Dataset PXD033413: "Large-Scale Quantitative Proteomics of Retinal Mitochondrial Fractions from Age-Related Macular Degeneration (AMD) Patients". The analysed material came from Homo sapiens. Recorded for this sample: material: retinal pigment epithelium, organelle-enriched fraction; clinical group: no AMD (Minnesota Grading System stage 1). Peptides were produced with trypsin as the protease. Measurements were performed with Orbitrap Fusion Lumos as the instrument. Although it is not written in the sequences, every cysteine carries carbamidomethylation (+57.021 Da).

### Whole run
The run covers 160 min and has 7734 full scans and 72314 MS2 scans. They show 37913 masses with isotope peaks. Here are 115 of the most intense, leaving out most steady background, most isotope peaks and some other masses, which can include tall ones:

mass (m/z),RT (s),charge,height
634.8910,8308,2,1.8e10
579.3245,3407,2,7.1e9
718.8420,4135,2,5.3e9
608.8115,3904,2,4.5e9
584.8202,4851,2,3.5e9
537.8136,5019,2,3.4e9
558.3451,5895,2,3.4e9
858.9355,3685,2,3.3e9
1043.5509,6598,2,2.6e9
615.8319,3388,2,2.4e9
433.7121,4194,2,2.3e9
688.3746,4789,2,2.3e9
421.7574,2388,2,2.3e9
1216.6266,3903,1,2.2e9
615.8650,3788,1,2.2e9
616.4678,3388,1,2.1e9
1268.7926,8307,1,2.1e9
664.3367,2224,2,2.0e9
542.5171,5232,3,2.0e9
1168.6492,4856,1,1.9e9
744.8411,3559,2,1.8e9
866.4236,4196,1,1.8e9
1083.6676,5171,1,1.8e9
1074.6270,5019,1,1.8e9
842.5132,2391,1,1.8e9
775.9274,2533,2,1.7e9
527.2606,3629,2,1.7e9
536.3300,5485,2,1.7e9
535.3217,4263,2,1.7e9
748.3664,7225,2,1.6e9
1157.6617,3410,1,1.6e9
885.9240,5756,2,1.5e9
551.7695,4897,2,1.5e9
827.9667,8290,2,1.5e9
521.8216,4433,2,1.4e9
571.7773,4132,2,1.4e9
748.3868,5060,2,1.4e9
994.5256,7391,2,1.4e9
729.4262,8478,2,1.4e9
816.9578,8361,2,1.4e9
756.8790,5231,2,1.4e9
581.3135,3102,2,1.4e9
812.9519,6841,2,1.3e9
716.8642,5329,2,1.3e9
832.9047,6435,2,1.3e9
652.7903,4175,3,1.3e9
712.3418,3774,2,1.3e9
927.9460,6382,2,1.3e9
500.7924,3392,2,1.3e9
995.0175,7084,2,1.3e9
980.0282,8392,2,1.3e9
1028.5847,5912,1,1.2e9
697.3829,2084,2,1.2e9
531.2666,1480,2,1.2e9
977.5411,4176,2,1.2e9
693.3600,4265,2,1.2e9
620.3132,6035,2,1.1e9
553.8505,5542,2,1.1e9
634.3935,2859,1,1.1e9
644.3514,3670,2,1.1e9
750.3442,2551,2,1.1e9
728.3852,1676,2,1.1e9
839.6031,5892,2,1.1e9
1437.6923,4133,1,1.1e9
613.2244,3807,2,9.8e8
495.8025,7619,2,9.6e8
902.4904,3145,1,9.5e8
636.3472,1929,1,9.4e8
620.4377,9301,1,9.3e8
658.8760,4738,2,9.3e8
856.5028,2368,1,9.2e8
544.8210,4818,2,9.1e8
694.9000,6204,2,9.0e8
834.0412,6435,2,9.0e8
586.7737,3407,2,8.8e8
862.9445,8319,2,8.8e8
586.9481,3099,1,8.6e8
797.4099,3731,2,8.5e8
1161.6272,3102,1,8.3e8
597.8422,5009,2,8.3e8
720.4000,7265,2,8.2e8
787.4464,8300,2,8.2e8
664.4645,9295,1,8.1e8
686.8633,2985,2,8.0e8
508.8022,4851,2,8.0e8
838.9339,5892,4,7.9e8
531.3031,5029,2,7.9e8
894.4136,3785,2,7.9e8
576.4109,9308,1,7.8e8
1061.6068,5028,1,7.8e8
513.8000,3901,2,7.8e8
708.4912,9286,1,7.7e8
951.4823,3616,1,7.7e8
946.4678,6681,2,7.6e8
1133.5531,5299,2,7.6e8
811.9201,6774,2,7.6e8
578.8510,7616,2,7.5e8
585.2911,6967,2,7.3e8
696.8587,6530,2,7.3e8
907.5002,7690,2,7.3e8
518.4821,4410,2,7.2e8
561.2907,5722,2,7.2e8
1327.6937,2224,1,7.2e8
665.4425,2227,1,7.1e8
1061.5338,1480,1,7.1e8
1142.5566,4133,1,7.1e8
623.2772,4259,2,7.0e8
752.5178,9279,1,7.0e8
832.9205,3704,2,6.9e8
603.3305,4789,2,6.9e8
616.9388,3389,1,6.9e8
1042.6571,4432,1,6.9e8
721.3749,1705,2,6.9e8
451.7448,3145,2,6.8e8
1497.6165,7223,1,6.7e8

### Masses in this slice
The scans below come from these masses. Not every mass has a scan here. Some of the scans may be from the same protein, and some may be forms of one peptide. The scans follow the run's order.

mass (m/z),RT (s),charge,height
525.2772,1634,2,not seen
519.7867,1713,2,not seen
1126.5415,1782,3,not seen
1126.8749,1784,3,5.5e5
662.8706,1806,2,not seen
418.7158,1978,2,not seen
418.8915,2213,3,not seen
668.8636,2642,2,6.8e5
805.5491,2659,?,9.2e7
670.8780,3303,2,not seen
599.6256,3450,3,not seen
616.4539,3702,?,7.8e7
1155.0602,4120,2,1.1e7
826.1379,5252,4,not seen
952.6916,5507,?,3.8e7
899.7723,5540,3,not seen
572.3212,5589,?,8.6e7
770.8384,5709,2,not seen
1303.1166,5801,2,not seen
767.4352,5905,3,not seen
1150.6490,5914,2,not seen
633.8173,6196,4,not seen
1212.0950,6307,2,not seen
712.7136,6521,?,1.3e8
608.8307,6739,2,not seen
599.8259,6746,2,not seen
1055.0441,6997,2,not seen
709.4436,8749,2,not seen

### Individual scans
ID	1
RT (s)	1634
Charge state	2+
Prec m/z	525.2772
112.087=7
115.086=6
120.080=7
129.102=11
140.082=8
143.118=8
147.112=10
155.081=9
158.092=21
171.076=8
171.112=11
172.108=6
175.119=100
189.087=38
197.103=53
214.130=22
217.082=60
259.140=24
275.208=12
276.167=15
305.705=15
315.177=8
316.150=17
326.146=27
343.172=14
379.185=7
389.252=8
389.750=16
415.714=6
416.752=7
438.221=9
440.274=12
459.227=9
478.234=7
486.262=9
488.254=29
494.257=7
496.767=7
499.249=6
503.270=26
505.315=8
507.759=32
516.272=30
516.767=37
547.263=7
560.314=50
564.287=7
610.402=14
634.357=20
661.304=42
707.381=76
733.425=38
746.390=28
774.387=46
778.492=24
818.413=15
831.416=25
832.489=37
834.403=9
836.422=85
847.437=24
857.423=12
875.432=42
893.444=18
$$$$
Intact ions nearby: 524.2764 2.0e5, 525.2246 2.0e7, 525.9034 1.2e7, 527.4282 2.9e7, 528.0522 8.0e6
Proposed peptide: GREFGNLTR
Probability correct: 0.99
Peak annotations: 112.09 -> R-NH3 immonium | 120.08 -> F immonium | 158.09 -> y1-NH3 | 175.12 -> y1 | 197.10 -> b2-NH3 | 214.13 -> b2 | 259.14 -> y2-NH3 | 276.17 -> y2 | 315.18 -> a3 | 326.15 -> b3-NH3 | 343.17 -> b3 | 379.19 -> b7-NH3^2 | 389.25 -> y3 | 438.22 -> b8^2 | 486.26 -> y4-NH3 | 488.25 -> y8-NH3^2 | 496.77 -> y8^2 | 516.27 -> prec-H2O^2 | 516.77 -> prec-NH3^2 | 547.26 -> b5 | 560.31 -> y5 | 661.30 -> b6 | 707.38 -> y6 | 746.39 -> a7 | 774.39 -> b7 | 818.41 -> y7-H2O | 836.42 -> y7 | 847.44 -> a8 | 857.42 -> b8-H2O | 875.43 -> b8

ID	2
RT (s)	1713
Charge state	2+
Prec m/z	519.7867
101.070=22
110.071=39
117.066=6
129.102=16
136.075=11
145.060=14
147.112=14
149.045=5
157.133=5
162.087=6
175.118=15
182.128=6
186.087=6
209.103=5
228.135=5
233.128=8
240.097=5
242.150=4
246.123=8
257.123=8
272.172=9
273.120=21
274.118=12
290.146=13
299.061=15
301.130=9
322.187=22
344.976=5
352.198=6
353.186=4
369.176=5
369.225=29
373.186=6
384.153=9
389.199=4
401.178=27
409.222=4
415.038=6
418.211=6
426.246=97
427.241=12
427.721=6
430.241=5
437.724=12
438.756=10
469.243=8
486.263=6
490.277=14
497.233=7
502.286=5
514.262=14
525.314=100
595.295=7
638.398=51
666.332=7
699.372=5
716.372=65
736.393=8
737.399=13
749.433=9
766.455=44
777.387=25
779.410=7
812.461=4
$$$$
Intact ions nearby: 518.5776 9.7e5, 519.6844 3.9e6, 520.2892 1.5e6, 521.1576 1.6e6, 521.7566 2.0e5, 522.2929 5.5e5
Proposed peptide: SGQQIVGPPR
Probability correct: 0.99
Peak annotations: 101.07 -> Q immonium | 117.07 -> a2 | 145.06 -> b2 | 175.12 -> y1 | 186.09 -> internal-GQ | 242.15 -> internal-QI | 257.12 -> internal-QQ | 272.17 -> y2 | 273.12 -> b3 | 352.20 -> y3-NH3 | 369.23 -> y3 | 373.19 -> a4 | 384.15 -> b4-NH3 | 401.18 -> b4 | 409.22 -> y4-NH3 | 426.25 -> y4 | 486.26 -> a5 | 497.23 -> b5-NH3 | 514.26 -> b5 | 525.31 -> y5 | 638.40 -> y6 | 749.43 -> y7-NH3 | 766.46 -> y7

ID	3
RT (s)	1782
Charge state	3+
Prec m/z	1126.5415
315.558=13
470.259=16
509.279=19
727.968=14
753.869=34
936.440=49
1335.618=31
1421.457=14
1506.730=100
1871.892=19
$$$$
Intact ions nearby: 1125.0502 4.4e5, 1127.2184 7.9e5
Proposed peptide: QRRHYSFTEATENLHHGLPASGGPANAGNMR with an M+1 precursor
Probability correct: 0.60
Peak annotations: 753.87 -> b12^2 | 1506.73 -> b12

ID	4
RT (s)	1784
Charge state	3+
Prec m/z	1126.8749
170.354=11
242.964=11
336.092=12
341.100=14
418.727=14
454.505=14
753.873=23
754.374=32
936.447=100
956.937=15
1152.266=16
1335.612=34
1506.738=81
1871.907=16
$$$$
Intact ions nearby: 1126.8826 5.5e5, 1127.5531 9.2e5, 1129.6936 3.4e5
Proposed peptide: QRRHYSFTEATENLHHGLPASGGPANAGNMR with an M+2 precursor
Probability correct: 0.55
Peak annotations: 753.87 -> b12^2 | 754.37 -> b12^2 iso1 | 1506.74 -> b12

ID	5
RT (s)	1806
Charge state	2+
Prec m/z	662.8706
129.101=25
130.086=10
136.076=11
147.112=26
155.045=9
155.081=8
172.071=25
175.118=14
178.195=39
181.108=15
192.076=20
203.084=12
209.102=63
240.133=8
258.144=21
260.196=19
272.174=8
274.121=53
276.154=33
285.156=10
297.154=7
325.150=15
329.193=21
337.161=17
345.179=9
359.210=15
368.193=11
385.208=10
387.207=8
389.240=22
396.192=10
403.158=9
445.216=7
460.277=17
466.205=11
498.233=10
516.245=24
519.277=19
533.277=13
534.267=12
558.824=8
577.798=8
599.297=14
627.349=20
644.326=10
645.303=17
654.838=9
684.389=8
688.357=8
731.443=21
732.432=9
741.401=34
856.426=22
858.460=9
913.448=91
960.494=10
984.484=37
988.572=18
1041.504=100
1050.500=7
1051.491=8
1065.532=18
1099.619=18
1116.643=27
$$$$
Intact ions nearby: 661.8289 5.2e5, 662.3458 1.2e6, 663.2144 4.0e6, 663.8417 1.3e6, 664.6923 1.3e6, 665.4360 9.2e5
Proposed peptide: AHQEKPNFIIK
Probability correct: 0.99
Peak annotations: 129.10 -> y1-H2O | 130.09 -> y1-NH3 | 147.11 -> y1 | 181.11 -> a2 | 209.10 -> b2 | 260.20 -> y2 | 337.16 -> b3 | 466.21 -> b4 | 533.28 -> b9^2 | 558.82 -> y9^2 | 627.35 -> y10^2 | 731.44 -> y6 | 988.57 -> y8 | 1065.53 -> b9 | 1099.62 -> y9-NH3 | 1116.64 -> y9

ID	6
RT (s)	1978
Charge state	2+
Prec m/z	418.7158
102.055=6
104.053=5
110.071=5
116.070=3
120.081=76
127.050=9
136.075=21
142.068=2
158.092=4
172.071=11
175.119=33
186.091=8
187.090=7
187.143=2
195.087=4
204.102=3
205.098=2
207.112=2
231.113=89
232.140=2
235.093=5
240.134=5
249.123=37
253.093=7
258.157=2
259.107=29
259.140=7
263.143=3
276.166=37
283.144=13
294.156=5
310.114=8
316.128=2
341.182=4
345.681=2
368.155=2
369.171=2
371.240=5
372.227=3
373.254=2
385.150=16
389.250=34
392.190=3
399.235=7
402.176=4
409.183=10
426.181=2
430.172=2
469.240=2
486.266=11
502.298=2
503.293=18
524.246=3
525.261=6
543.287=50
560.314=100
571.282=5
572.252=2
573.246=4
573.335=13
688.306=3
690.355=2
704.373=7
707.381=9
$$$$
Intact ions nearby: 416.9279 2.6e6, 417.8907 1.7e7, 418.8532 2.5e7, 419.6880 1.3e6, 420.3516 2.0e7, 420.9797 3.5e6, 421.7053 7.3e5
Compared with scan 1, the neutral mass is about 213.12 Da lighter. Recurring here: scan 1's y1, y2, y3, y5 and y6.
Proposed peptide: EFGNLTR
Probability correct: 0.99
Peak annotations: 102.06 -> a1 | 120.08 -> F immonium | 158.09 -> y1-NH3 | 172.07 -> internal-GN | 175.12 -> y1 | 205.10 -> internal-FG | 249.12 -> a2 | 258.16 -> y2-H2O | 259.11 -> b2-H2O | 259.14 -> y2-NH3 | 276.17 -> y2 | 316.13 -> b3-H2O | 345.68 -> y6-NH3^2 | 371.24 -> y3-H2O | 372.23 -> y3-NH3 | 389.25 -> y3 | 430.17 -> b4-H2O | 486.27 -> y4-NH3 | 503.29 -> y4 | 543.29 -> y5-NH3 | 560.31 -> y5 | 690.36 -> y6-NH3 | 707.38 -> y6

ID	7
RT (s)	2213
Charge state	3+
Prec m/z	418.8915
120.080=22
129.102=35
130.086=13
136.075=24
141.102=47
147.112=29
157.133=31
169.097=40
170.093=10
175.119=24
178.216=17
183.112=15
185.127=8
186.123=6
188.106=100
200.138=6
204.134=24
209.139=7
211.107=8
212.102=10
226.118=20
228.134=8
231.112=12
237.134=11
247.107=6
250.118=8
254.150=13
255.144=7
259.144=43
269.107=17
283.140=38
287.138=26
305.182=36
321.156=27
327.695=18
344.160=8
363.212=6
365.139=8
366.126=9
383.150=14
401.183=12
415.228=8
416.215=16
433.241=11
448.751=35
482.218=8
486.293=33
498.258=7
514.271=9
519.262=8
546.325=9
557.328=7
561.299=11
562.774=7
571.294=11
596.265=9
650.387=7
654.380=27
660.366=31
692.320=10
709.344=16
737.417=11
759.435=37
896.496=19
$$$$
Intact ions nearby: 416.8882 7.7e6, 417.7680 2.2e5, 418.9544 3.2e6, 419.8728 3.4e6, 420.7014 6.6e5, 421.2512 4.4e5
Proposed peptide: LNMHVNIQTGK
Probability correct: 0.99
Peak annotations: 129.10 -> y1-H2O | 130.09 -> y1-NH3 | 147.11 -> y1 | 186.12 -> y2-H2O | 200.14 -> a2 | 204.13 -> y2 | 211.11 -> b2-NH3 | 228.13 -> b2 | 305.18 -> y3 | 383.15 -> internal-NMH | 415.23 -> y4-H2O | 416.22 -> y4-NH3 | 433.24 -> y4 | 448.75 -> y8^2 | 482.22 -> internal-NMHV | 514.27 -> y9^2 | 546.33 -> y5 | 562.77 -> y10-NH3^2 | 571.29 -> y10^2 | 660.37 -> y6 | 692.32 -> b6-NH3 | 709.34 -> b6 | 759.44 -> y7 | 896.50 -> y8

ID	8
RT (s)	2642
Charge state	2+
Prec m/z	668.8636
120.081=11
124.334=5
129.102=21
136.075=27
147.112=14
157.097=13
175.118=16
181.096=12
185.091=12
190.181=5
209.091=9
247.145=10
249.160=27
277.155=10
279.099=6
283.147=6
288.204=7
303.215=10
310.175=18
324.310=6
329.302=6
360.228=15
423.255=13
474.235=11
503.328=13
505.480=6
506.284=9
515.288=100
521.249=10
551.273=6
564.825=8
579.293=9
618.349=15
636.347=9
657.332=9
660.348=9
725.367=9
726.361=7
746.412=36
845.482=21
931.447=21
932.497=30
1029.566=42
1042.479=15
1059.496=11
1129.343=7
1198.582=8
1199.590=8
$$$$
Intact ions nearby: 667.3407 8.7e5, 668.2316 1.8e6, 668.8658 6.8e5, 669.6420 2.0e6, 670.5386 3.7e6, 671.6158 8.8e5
Proposed peptide: [Gln->pyro-Glu]-QPVPSVQDTVRK
Probability correct: 0.99
Peak annotations: 129.10 -> y1-H2O | 147.11 -> y1 | 157.10 -> internal-PS-CO | 181.10 -> a2 | 185.09 -> internal-PS | 209.09 -> b2 | 303.22 -> y2 | 474.24 -> b5-H2O | 503.33 -> y4 | 506.28 -> y9-H2O^2 | 515.29 -> y9^2 | 564.83 -> y10^2 | 618.35 -> y5 | 660.35 -> prec-NH3^2 | 746.41 -> y6 | 845.48 -> y7 | 1029.57 -> y9

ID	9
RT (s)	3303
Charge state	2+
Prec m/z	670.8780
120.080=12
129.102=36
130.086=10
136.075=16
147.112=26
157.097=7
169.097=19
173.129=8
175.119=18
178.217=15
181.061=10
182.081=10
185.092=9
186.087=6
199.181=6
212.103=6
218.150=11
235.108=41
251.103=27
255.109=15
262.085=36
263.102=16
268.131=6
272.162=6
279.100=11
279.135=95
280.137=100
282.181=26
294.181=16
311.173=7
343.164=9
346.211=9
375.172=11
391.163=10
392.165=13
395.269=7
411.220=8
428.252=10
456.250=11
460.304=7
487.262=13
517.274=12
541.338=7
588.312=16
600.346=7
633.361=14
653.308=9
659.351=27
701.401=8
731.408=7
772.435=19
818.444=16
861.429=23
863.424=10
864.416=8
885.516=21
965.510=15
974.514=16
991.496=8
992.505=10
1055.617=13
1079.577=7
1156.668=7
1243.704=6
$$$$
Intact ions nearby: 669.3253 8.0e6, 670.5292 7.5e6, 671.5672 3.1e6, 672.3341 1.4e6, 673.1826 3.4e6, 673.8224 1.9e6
Proposed peptide: PSTGLLIAAGGGGAAK
Probability correct: 0.99
Peak annotations: 129.10 -> y1-H2O | 130.09 -> y1-NH3 | 147.11 -> y1 | 157.10 -> a2 | 185.09 -> b2 | 186.09 -> internal-AGG | 218.15 -> y2 | 268.13 -> b3-H2O | 272.16 -> y3-NH3 | 343.16 -> b4 | 346.21 -> y4 | 428.25 -> a5 | 456.25 -> b5 | 517.27 -> y7 | 588.31 -> y8 | 659.35 -> y9 | 772.44 -> y10 | 885.52 -> y11 | 1055.62 -> y13 | 1156.67 -> y14 | 1243.70 -> y15

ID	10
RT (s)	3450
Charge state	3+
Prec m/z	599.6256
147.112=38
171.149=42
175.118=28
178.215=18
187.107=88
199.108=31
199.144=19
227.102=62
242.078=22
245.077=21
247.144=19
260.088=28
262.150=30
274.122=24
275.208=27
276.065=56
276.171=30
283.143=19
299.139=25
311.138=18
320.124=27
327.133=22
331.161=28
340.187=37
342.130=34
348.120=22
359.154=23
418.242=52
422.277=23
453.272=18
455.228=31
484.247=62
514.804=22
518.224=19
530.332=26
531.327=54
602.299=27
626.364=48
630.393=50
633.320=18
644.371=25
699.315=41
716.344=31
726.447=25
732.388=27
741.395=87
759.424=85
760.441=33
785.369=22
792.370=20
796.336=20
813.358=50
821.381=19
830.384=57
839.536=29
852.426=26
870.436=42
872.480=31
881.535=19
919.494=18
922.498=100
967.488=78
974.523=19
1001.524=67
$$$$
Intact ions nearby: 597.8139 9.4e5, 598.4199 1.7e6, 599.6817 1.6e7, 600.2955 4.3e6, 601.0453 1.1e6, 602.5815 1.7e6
Proposed peptide: KYYFNNPEDGFFKK
Probability correct: 0.99
Peak annotations: 147.11 -> y1 | 275.21 -> y2 | 320.12 -> internal-DGF | 342.13 -> internal-PED | 422.28 -> y3 | 455.23 -> b3 | 484.25 -> y8^2 | 602.30 -> b4 | 626.36 -> y5 | 699.32 -> b5-NH3 | 716.34 -> b5 | 741.40 -> y6 | 813.36 -> b6-NH3 | 830.38 -> b6 | 852.43 -> y7-H2O | 870.44 -> y7 | 967.49 -> y8

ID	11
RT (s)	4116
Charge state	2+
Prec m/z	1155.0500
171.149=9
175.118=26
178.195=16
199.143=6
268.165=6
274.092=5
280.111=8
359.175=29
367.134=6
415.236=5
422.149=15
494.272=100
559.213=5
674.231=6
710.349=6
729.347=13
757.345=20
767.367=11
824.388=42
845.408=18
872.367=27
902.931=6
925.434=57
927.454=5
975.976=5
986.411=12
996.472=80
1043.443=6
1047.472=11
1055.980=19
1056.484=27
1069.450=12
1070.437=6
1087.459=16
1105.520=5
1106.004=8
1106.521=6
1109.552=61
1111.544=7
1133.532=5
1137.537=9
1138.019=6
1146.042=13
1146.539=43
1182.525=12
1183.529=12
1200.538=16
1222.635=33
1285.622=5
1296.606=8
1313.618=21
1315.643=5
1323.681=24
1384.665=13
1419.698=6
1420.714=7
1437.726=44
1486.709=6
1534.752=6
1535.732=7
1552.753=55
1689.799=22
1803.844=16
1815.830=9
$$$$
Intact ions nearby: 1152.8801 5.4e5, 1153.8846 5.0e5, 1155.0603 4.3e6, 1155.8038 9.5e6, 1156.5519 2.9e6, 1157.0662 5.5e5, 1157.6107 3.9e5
Proposed peptide: VVCFNHDNTLLATGGTDGYVR
Probability correct: 0.99
Peak annotations: 171.15 -> a2 | 175.12 -> y1 | 199.14 -> b2 | 359.18 -> b3 | 367.13 -> internal-NHD | 422.15 -> internal-CFN | 494.27 -> y4 | 710.35 -> y6 | 729.35 -> a6 | 757.35 -> b6 | 767.37 -> y7 | 824.39 -> y8 | 845.41 -> y16^2 | 872.37 -> b7 | 925.43 -> y9 | 975.98 -> y18^2 | 986.41 -> b8 | 996.47 -> y10 | 1047.47 -> y19-NH3^2 | 1055.98 -> y19^2 | 1056.48 -> y19^2 iso1 | 1069.45 -> b9-H2O | 1070.44 -> b9-NH3 | 1087.46 -> b9 | 1105.52 -> y20^2 | 1109.55 -> y11 | 1146.04 -> prec-H2O^2 | 1146.54 -> prec-NH3^2 | 1182.53 -> b10-H2O | 1183.53 -> b10-NH3 | 1200.54 -> b10 | 1222.64 -> y12 | 1296.61 -> b11-NH3 | 1313.62 -> b11 | 1323.68 -> y13 | 1384.67 -> b12 | 1419.70 -> y14-H2O | 1420.71 -> y14-NH3 | 1437.73 -> y14 | 1534.75 -> y15-H2O | 1535.73 -> y15-NH3 | 1552.75 -> y15 | 1689.80 -> y16 | 1803.84 -> y17 | 1815.83 -> b17

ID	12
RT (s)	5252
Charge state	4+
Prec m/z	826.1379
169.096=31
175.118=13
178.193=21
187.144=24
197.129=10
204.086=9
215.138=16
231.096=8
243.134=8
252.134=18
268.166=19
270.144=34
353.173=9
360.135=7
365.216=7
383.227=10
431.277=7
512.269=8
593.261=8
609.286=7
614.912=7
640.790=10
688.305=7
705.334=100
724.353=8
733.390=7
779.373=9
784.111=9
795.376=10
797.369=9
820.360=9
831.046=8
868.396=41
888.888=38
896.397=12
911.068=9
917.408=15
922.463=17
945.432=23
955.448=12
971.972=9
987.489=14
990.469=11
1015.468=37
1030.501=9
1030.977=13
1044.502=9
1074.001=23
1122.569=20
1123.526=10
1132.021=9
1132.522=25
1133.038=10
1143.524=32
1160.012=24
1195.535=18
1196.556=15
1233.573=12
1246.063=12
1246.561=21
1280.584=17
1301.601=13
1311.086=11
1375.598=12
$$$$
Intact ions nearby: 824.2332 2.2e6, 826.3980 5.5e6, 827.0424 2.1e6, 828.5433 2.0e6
Proposed peptide: GLPATLEETAGDSGLIHCQAHQFYPSMSQR
Probability correct: 0.99
Peak annotations: 169.10 -> internal-PA | 175.12 -> y1 | 187.14 -> internal-TL-CO | 197.13 -> internal-TL-H2O | 215.14 -> internal-TL | 231.10 -> internal-ET | 243.13 -> internal-LE | 252.13 -> internal-PAT-H2O | 268.17 -> b3 | 270.14 -> internal-PAT | 353.17 -> y6^2 | 360.14 -> internal-CQA | 383.23 -> internal-LPAT | 512.27 -> internal-PATLE | 640.79 -> y10^2 | 688.31 -> y6-NH3 | 705.33 -> y6 | 797.37 -> y21^3 | 820.36 -> y13^2 | 831.05 -> y22^3 | 868.40 -> y7 | 888.89 -> y14^2 | 945.43 -> y15^2 | 1015.47 -> y8 | 1074.00 -> y18^2 | 1143.52 -> y9 | 1160.01 -> y20^2 | 1195.54 -> y21^2 | 1246.06 -> y22^2 | 1246.56 -> y22^2 iso1 | 1280.58 -> y10

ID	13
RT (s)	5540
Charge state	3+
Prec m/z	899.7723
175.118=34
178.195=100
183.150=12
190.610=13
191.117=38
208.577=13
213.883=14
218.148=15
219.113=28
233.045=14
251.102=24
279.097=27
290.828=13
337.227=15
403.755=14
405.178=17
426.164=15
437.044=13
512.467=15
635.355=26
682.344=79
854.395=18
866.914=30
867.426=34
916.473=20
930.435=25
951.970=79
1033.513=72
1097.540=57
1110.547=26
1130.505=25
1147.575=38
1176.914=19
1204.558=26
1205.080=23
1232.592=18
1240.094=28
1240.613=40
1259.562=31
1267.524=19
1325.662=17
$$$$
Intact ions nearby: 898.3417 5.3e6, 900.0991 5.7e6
Proposed peptide: AFADVQYAVSVASRPCNPEPSLYR
Probability correct: 0.90
Peak annotations: 175.12 -> y1 | 191.12 -> a2 | 219.11 -> b2 | 405.18 -> b4 | 635.36 -> y5 | 866.91 -> y15^2 | 916.47 -> y16^2 | 951.97 -> y17^2 | 1033.51 -> y18^2 | 1097.54 -> y19^2 | 1232.59 -> y10 | 1240.09 -> y22^2
Looks chimeric with: DYFLEFEGDPHCLR [z=2] - 279.10 -> b2 | 426.16 -> b3 | 682.34 -> y5 | 854.40 -> y7 | 1130.51 -> y9

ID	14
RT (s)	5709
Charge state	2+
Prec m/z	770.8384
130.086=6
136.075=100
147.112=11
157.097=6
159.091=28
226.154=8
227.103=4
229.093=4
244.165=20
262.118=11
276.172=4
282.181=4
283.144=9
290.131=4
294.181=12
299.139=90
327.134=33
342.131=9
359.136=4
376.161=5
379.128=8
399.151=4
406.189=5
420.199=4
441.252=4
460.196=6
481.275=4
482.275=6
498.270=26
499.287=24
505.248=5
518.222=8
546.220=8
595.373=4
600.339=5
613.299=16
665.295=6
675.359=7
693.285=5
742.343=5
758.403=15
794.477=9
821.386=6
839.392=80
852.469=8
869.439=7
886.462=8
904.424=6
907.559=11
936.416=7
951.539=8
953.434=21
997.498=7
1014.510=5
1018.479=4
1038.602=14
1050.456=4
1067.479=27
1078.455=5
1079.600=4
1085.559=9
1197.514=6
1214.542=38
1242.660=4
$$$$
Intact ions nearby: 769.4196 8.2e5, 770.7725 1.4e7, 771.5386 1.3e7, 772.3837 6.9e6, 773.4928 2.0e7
Proposed peptide: YYFNNPEDGFFK
Probability correct: 0.99
Peak annotations: 130.09 -> y1-NH3 | 136.08 -> Y immonium | 147.11 -> y1 | 227.10 -> internal-PE | 229.09 -> internal-NN | 262.12 -> internal-FN | 276.17 -> y2-H2O | 294.18 -> y2 | 299.14 -> a2 | 327.13 -> b2 | 342.13 -> internal-PED | 376.16 -> internal-FNN | 399.15 -> internal-PEDG | 420.20 -> y7^2 | 441.25 -> y3 | 498.27 -> y4 | 546.22 -> internal-PEDGF | 613.30 -> y5 | 693.29 -> internal-PEDGFF | 742.34 -> y6 | 821.39 -> y7-H2O | 839.39 -> y7 | 936.42 -> y8-NH3 | 953.43 -> y8 | 1050.46 -> y9-NH3 | 1067.48 -> y9 | 1197.51 -> y10-NH3 | 1214.54 -> y10
Looks chimeric with: SPKPLLTGLMWAQQGTTPGTPK [z=3] - 244.17 -> y2 | 499.29 -> y5 | 600.34 -> y6 | 758.40 -> y8 | 794.48 -> b8 | 886.46 -> y9 | 907.56 -> b9 | 1038.60 -> b10 | 1085.56 -> y11

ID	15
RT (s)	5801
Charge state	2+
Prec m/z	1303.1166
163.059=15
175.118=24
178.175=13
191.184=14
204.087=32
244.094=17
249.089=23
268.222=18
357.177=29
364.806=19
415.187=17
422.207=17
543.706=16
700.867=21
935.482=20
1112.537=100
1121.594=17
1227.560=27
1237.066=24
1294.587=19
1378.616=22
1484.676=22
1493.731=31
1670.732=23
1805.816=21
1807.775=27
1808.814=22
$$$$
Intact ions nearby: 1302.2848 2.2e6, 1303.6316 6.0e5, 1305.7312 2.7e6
Proposed peptide: DQLVTQLHWQEN[Deamidated]GPTFSSTPYR
Probability correct: 0.90
Peak annotations: 175.12 -> y1 | 244.09 -> b2 | 357.18 -> b3 | 935.48 -> b8 | 1112.54 -> y10 | 1121.59 -> b9 | 1227.56 -> y11 | 1294.59 -> prec-NH3^2 | 1484.68 -> y13 | 1493.73 -> b12 | 1670.73 -> y14 | 1807.78 -> y15

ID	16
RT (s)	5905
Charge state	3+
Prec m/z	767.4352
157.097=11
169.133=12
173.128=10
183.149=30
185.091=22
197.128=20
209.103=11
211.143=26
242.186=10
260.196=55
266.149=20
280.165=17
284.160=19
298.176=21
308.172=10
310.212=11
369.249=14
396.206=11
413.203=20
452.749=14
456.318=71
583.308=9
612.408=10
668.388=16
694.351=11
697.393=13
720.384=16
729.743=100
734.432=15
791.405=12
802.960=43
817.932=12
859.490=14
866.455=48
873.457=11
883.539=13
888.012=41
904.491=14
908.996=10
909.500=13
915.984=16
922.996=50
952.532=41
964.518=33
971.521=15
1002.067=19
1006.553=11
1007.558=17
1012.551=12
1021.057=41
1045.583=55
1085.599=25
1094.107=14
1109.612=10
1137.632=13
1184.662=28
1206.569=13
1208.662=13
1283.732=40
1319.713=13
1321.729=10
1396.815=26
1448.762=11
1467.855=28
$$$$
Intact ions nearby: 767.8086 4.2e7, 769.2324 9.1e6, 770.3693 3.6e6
Proposed peptide: LPSVEGLHAIVVSDRDGVPVIK
Probability correct: 0.99
Peak annotations: 157.10 -> internal-GV | 169.13 -> internal-VP-CO | 183.15 -> a2 | 185.09 -> internal-PS | 197.13 -> internal-VP | 209.10 -> internal-HA | 211.14 -> b2 | 242.19 -> y2-H2O | 260.20 -> y2 | 266.15 -> internal-PSV-H2O | 280.17 -> b3-H2O | 284.16 -> internal-PSV | 298.18 -> b3 | 308.17 -> internal-GLH | 310.21 -> internal-PVI | 413.20 -> internal-PSVE | 452.75 -> b9^2 | 456.32 -> y4 | 583.31 -> b6 | 612.41 -> y6 | 697.39 -> y20^3 | 729.74 -> y21^3 | 734.43 -> y14^2 | 802.96 -> y15^2 | 873.46 -> b17^2 | 883.54 -> y8 | 888.01 -> y17^2 | 904.49 -> b9 | 923.00 -> b18^2 | 952.53 -> y18^2 | 971.52 -> b19^2 | 1002.07 -> y19^2 | 1012.55 -> b20-NH3^2 | 1021.06 -> b20^2 | 1045.58 -> y20^2 | 1085.60 -> y10 | 1094.11 -> y21^2 | 1184.66 -> y11 | 1283.73 -> y12 | 1396.82 -> y13 | 1467.86 -> y14

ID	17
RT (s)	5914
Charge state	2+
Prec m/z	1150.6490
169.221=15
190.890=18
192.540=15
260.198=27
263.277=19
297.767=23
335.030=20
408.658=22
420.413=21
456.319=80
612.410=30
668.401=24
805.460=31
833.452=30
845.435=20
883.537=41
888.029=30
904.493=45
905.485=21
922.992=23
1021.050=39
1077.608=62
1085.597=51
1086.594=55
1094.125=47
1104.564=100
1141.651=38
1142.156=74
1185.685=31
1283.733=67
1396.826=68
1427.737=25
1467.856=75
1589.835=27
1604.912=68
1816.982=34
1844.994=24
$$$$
The same neutral mass as scan 16, in a different charge state and at about the same time. Shared peaks include scan 16's y4, y6, y8, y10, y12, y13, y14 and y21^2.
Proposed peptide: LPSVEGLHAIVVSDRDGVPVIK
Probability correct: 0.99
Peak annotations: 260.20 -> y2 | 456.32 -> y4 | 612.41 -> y6 | 805.46 -> a8 | 833.45 -> b8 | 883.54 -> y8 | 904.49 -> b9 | 922.99 -> b18^2 | 1021.05 -> b20^2 | 1077.61 -> b21^2 | 1085.60 -> y10 | 1086.59 -> y10 iso1 | 1094.13 -> y21^2 | 1141.65 -> prec-H2O^2 | 1142.16 -> prec-NH3^2 | 1283.73 -> y12 | 1396.83 -> y13 | 1467.86 -> y14 | 1604.91 -> y15 | 1844.99 -> b18

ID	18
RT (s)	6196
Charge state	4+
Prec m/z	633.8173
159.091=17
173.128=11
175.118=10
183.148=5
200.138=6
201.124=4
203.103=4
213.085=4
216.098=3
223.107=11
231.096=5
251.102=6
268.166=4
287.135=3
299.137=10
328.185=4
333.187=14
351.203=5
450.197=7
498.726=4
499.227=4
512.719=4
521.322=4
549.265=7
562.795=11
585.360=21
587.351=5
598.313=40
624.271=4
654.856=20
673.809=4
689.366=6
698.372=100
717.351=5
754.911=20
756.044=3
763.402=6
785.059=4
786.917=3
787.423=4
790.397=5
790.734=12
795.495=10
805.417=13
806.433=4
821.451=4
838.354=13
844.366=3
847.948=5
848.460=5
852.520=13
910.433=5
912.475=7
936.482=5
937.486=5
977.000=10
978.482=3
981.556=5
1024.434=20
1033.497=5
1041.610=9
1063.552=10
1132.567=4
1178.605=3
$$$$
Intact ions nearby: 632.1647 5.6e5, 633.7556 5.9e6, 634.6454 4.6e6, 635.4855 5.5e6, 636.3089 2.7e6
Proposed peptide: YSSNKEEWISLAYRPFLDASR
Probability correct: 0.99
Peak annotations: 159.09 -> W immonium | 173.13 -> internal-IS-CO | 175.12 -> y1 | 201.12 -> internal-IS | 216.10 -> y4-NH3^2 | 223.11 -> a2 | 251.10 -> b2 | 333.19 -> y3 | 512.72 -> b8^2 | 562.80 -> y9^2 | 598.31 -> y10^2 | 654.86 -> y11^2 | 689.37 -> y12-H2O^2 | 698.37 -> y12^2 | 754.91 -> y13^2 | 790.40 -> y20^3 | 790.73 -> y20^3 iso1 | 805.42 -> y7 | 838.35 -> b7 | 847.95 -> y14^2 | 912.48 -> y15^2 | 977.00 -> y16^2 | 1024.43 -> b8 | 1132.57 -> y19-H2O^2
Looks chimeric with: YSQAVPAVTEGPIPEVLK [z=3] - 450.20 -> b4 | 549.27 -> b5 | 585.36 -> y5 | 717.35 -> b7 | 795.50 -> y7 | 852.52 -> y8 | 981.56 -> y9

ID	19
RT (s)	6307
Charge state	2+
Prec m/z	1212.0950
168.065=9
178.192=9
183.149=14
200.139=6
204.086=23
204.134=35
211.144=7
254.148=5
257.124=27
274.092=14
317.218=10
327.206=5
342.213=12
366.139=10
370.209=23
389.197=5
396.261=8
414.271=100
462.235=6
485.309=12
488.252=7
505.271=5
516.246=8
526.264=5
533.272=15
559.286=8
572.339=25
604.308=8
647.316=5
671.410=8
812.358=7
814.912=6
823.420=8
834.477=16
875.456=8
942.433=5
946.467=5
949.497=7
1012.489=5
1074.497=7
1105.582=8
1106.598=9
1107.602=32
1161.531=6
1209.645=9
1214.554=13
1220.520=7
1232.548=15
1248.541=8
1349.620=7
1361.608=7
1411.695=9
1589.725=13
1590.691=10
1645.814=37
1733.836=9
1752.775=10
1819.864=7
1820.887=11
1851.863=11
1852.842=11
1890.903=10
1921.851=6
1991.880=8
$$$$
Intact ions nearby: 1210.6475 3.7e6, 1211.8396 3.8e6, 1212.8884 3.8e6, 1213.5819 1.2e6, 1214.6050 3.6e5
Proposed peptide: AANLYASSPHSDFLDYVSAPIGK
Probability correct: 0.99
Peak annotations: 183.15 -> internal-PI-CO | 204.13 -> y2 | 211.14 -> internal-PI | 257.12 -> b3 | 317.22 -> y3 | 342.21 -> a4 | 370.21 -> b4 | 396.26 -> y4-H2O | 414.27 -> y4 | 462.24 -> internal-ANLY | 485.31 -> y5 | 516.25 -> b5-NH3 | 533.27 -> b5 | 572.34 -> y6 | 604.31 -> b6 | 671.41 -> y7 | 814.91 -> y15-NH3^2 | 823.42 -> y15^2 | 834.48 -> y8 | 949.50 -> y9 | 1012.49 -> b10 | 1209.65 -> y11 | 1214.55 -> b12 | 1361.61 -> b13 | 1411.70 -> y13 | 1589.73 -> b15 | 1645.81 -> y15 | 1752.78 -> b16 | 1819.86 -> y17 | 1851.86 -> b17 | 1890.90 -> y18 | 1921.85 -> b18-NH3 | 1991.88 -> b19-H2O

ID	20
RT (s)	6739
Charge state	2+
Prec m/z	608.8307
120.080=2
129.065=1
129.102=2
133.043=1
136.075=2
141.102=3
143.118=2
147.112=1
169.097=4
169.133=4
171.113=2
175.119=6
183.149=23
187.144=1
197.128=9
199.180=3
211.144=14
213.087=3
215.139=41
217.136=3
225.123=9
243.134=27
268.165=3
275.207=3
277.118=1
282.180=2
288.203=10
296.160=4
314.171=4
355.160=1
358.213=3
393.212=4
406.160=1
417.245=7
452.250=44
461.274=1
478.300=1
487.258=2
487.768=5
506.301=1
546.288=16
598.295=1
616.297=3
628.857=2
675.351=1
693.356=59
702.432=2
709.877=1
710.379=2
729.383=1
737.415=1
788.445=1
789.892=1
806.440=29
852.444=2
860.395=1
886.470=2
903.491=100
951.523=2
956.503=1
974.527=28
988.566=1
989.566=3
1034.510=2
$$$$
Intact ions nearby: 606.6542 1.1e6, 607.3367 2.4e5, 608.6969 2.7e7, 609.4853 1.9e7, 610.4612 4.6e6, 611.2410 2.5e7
Proposed peptide: ELAPLFEELR
Probability correct: 0.99
Peak annotations: 120.08 -> F immonium | 141.10 -> internal-AP-CO | 169.10 -> internal-AP | 175.12 -> y1 | 183.15 -> internal-PL-CO | 211.14 -> internal-PL | 215.14 -> a2 | 225.12 -> b2-H2O | 243.13 -> b2 | 277.12 -> internal-FE | 282.18 -> internal-LAP | 288.20 -> y2 | 296.16 -> b3-H2O | 314.17 -> b3 | 358.21 -> internal-PLF | 393.21 -> b4-H2O | 406.16 -> internal-FEE | 417.25 -> y3 | 452.25 -> y7^2 | 487.26 -> internal-PLFE | 487.77 -> y8^2 | 506.30 -> b5-H2O | 546.29 -> y4 | 616.30 -> internal-PLFEE | 675.35 -> y5-H2O | 693.36 -> y5 | 729.38 -> internal-PLFEEL | 806.44 -> y6 | 886.47 -> y7-NH3 | 903.49 -> y7 | 974.53 -> y8

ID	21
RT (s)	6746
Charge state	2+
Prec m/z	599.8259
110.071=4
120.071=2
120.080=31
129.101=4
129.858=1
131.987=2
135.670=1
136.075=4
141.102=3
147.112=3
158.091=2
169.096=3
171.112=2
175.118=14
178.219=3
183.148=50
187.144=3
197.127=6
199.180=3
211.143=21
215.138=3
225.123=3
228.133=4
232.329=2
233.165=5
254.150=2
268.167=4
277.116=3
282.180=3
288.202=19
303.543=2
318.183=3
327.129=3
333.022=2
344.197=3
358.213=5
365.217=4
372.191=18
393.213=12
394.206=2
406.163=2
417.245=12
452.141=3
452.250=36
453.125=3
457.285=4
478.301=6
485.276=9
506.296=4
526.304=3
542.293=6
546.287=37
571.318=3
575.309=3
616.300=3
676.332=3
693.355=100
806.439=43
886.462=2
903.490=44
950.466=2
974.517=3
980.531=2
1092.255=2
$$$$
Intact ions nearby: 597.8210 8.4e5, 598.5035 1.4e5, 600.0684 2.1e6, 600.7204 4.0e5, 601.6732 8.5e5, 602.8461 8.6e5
Compared with scan 20, the neutral mass is about 18.01 Da lighter. Shared peaks include that scan's y1, y2, y3, y4, y5, y6, y7 and y7^2. Moved by the same mass: scan 20's b2 to 225.12.
Proposed peptide: [Glu->pyro-Glu]-ELAPLFEELR
Probability correct: 0.75
Peak annotations: 120.08 -> F immonium | 141.10 -> internal-AP-CO | 158.09 -> y1-NH3 | 169.10 -> internal-AP | 175.12 -> y1 | 183.15 -> internal-PL-CO | 197.13 -> a2 | 211.14 -> internal-PL | 225.12 -> b2 | 268.17 -> a3 | 277.12 -> internal-FE | 282.18 -> internal-LAP | 288.20 -> y2 | 358.21 -> internal-PLF | 365.22 -> a4 | 393.21 -> b4 | 406.16 -> internal-FEE | 417.25 -> y3 | 452.25 -> y7^2 | 478.30 -> a5 | 506.30 -> b5 | 546.29 -> y4 | 616.30 -> internal-PLFEE | 676.33 -> y5-NH3 | 693.36 -> y5 | 806.44 -> y6 | 886.46 -> y7-NH3 | 903.49 -> y7

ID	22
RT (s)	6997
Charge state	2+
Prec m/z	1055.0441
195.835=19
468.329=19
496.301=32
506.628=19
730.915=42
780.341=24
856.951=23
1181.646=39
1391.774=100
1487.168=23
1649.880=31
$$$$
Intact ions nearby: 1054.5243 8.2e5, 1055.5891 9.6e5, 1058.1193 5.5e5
Proposed peptide: PAYQGSNPISDIWAIHALR
Probability correct: 0.60
Peak annotations: 496.30 -> y4 | 1181.65 -> y10 | 1391.77 -> y12 | 1649.88 -> y15

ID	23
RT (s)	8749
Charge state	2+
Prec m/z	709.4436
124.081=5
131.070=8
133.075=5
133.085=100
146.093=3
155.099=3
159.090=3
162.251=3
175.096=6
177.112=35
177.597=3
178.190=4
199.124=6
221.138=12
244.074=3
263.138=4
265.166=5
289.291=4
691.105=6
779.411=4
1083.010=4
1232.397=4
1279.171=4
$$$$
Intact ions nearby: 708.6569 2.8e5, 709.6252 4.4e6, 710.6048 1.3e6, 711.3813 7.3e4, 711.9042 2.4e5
Proposed peptide: unidentified

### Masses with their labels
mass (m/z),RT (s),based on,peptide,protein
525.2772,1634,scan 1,GREFGNLTR,UQCRQ
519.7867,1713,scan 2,SGQQIVGPPR,NSFL1C
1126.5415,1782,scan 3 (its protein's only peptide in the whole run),QRRHYSFTEATENLHHGLPASGGPANAGNMR with an M+1 precursor (uncertain),"LCA5L, if the peptide is right (rests on one peptide)"
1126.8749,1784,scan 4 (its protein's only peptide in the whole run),QRRHYSFTEATENLHHGLPASGGPANAGNMR with an M+2 precursor (uncertain),"LCA5L, if the peptide is right (rests on one peptide)"
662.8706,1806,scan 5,AHQEKPNFIIK,HARS2
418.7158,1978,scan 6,EFGNLTR,UQCRQ
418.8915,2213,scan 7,LNMHVNIQTGK,APLP2
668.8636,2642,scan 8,[Gln->pyro-Glu]-QPVPSVQDTVRK,CPT1C
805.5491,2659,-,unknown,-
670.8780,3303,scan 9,PSTGLLIAAGGGGAAK,PREB
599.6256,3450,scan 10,KYYFNNPEDGFFKK,EMC3
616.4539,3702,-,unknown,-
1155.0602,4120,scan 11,VVCFNHDNTLLATGGTDGYVR,PREB
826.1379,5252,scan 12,GLPATLEETAGDSGLIHCQAHQFYPSMSQR,PLXNB3
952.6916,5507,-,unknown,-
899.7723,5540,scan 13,AFADVQYAVSVASRPCNPEPSLYR,PLXNB3
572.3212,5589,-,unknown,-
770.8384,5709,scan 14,YYFNNPEDGFFK,EMC3
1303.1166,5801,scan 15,DQLVTQLHWQEN[Deamidated]GPTFSSTPYR,PREB
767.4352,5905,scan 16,LPSVEGLHAIVVSDRDGVPVIK,LAMTOR3
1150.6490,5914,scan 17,LPSVEGLHAIVVSDRDGVPVIK,LAMTOR3
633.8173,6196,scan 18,YSSNKEEWISLAYRPFLDASR,ALG9
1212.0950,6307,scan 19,AANLYASSPHSDFLDYVSAPIGK,ADHFE1
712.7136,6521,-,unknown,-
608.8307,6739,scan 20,ELAPLFEELR,LAMTOR3
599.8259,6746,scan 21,[Glu->pyro-Glu]-ELAPLFEELR (uncertain),"LAMTOR3, if the peptide is right"
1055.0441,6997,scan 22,PAYQGSNPISDIWAIHALR (uncertain),"ADHFE1, if the peptide is right"
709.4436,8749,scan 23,unknown,-

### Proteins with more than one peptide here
- Scans 1 and 6: 2 peptides of Cytochrome b-c1 complex subunit 8 (UQCRQ, O14949). These scans cover residues 2-10 of its 82 residues.
- Scans 9, 11 and 15: 3 peptides of Guanine nucleotide-exchange factor SEC12 (PREB, Q9HCU5). These scans cover residues 23-38, 159-179 and 225-246 of its 417 residues.
- Scans 10 and 14: 2 peptides of ER membrane protein complex subunit 3 (EMC3, Q9P0I2). These scans cover residues 77-90 of its 261 residues.
- Scans 12 and 13: 2 peptides of Plexin-B3 (PLXNB3, Q9ULL4). These scans cover residues 730-759 and 863-886 of its 1909 residues.
- Scans 16, 17 and 20: 2 peptides of Ragulator complex protein LAMTOR3 (LAMTOR3, Q9UHA4). These scans cover residues 13-34 and 109-118 of its 124 residues. Scan 21 may belong here too.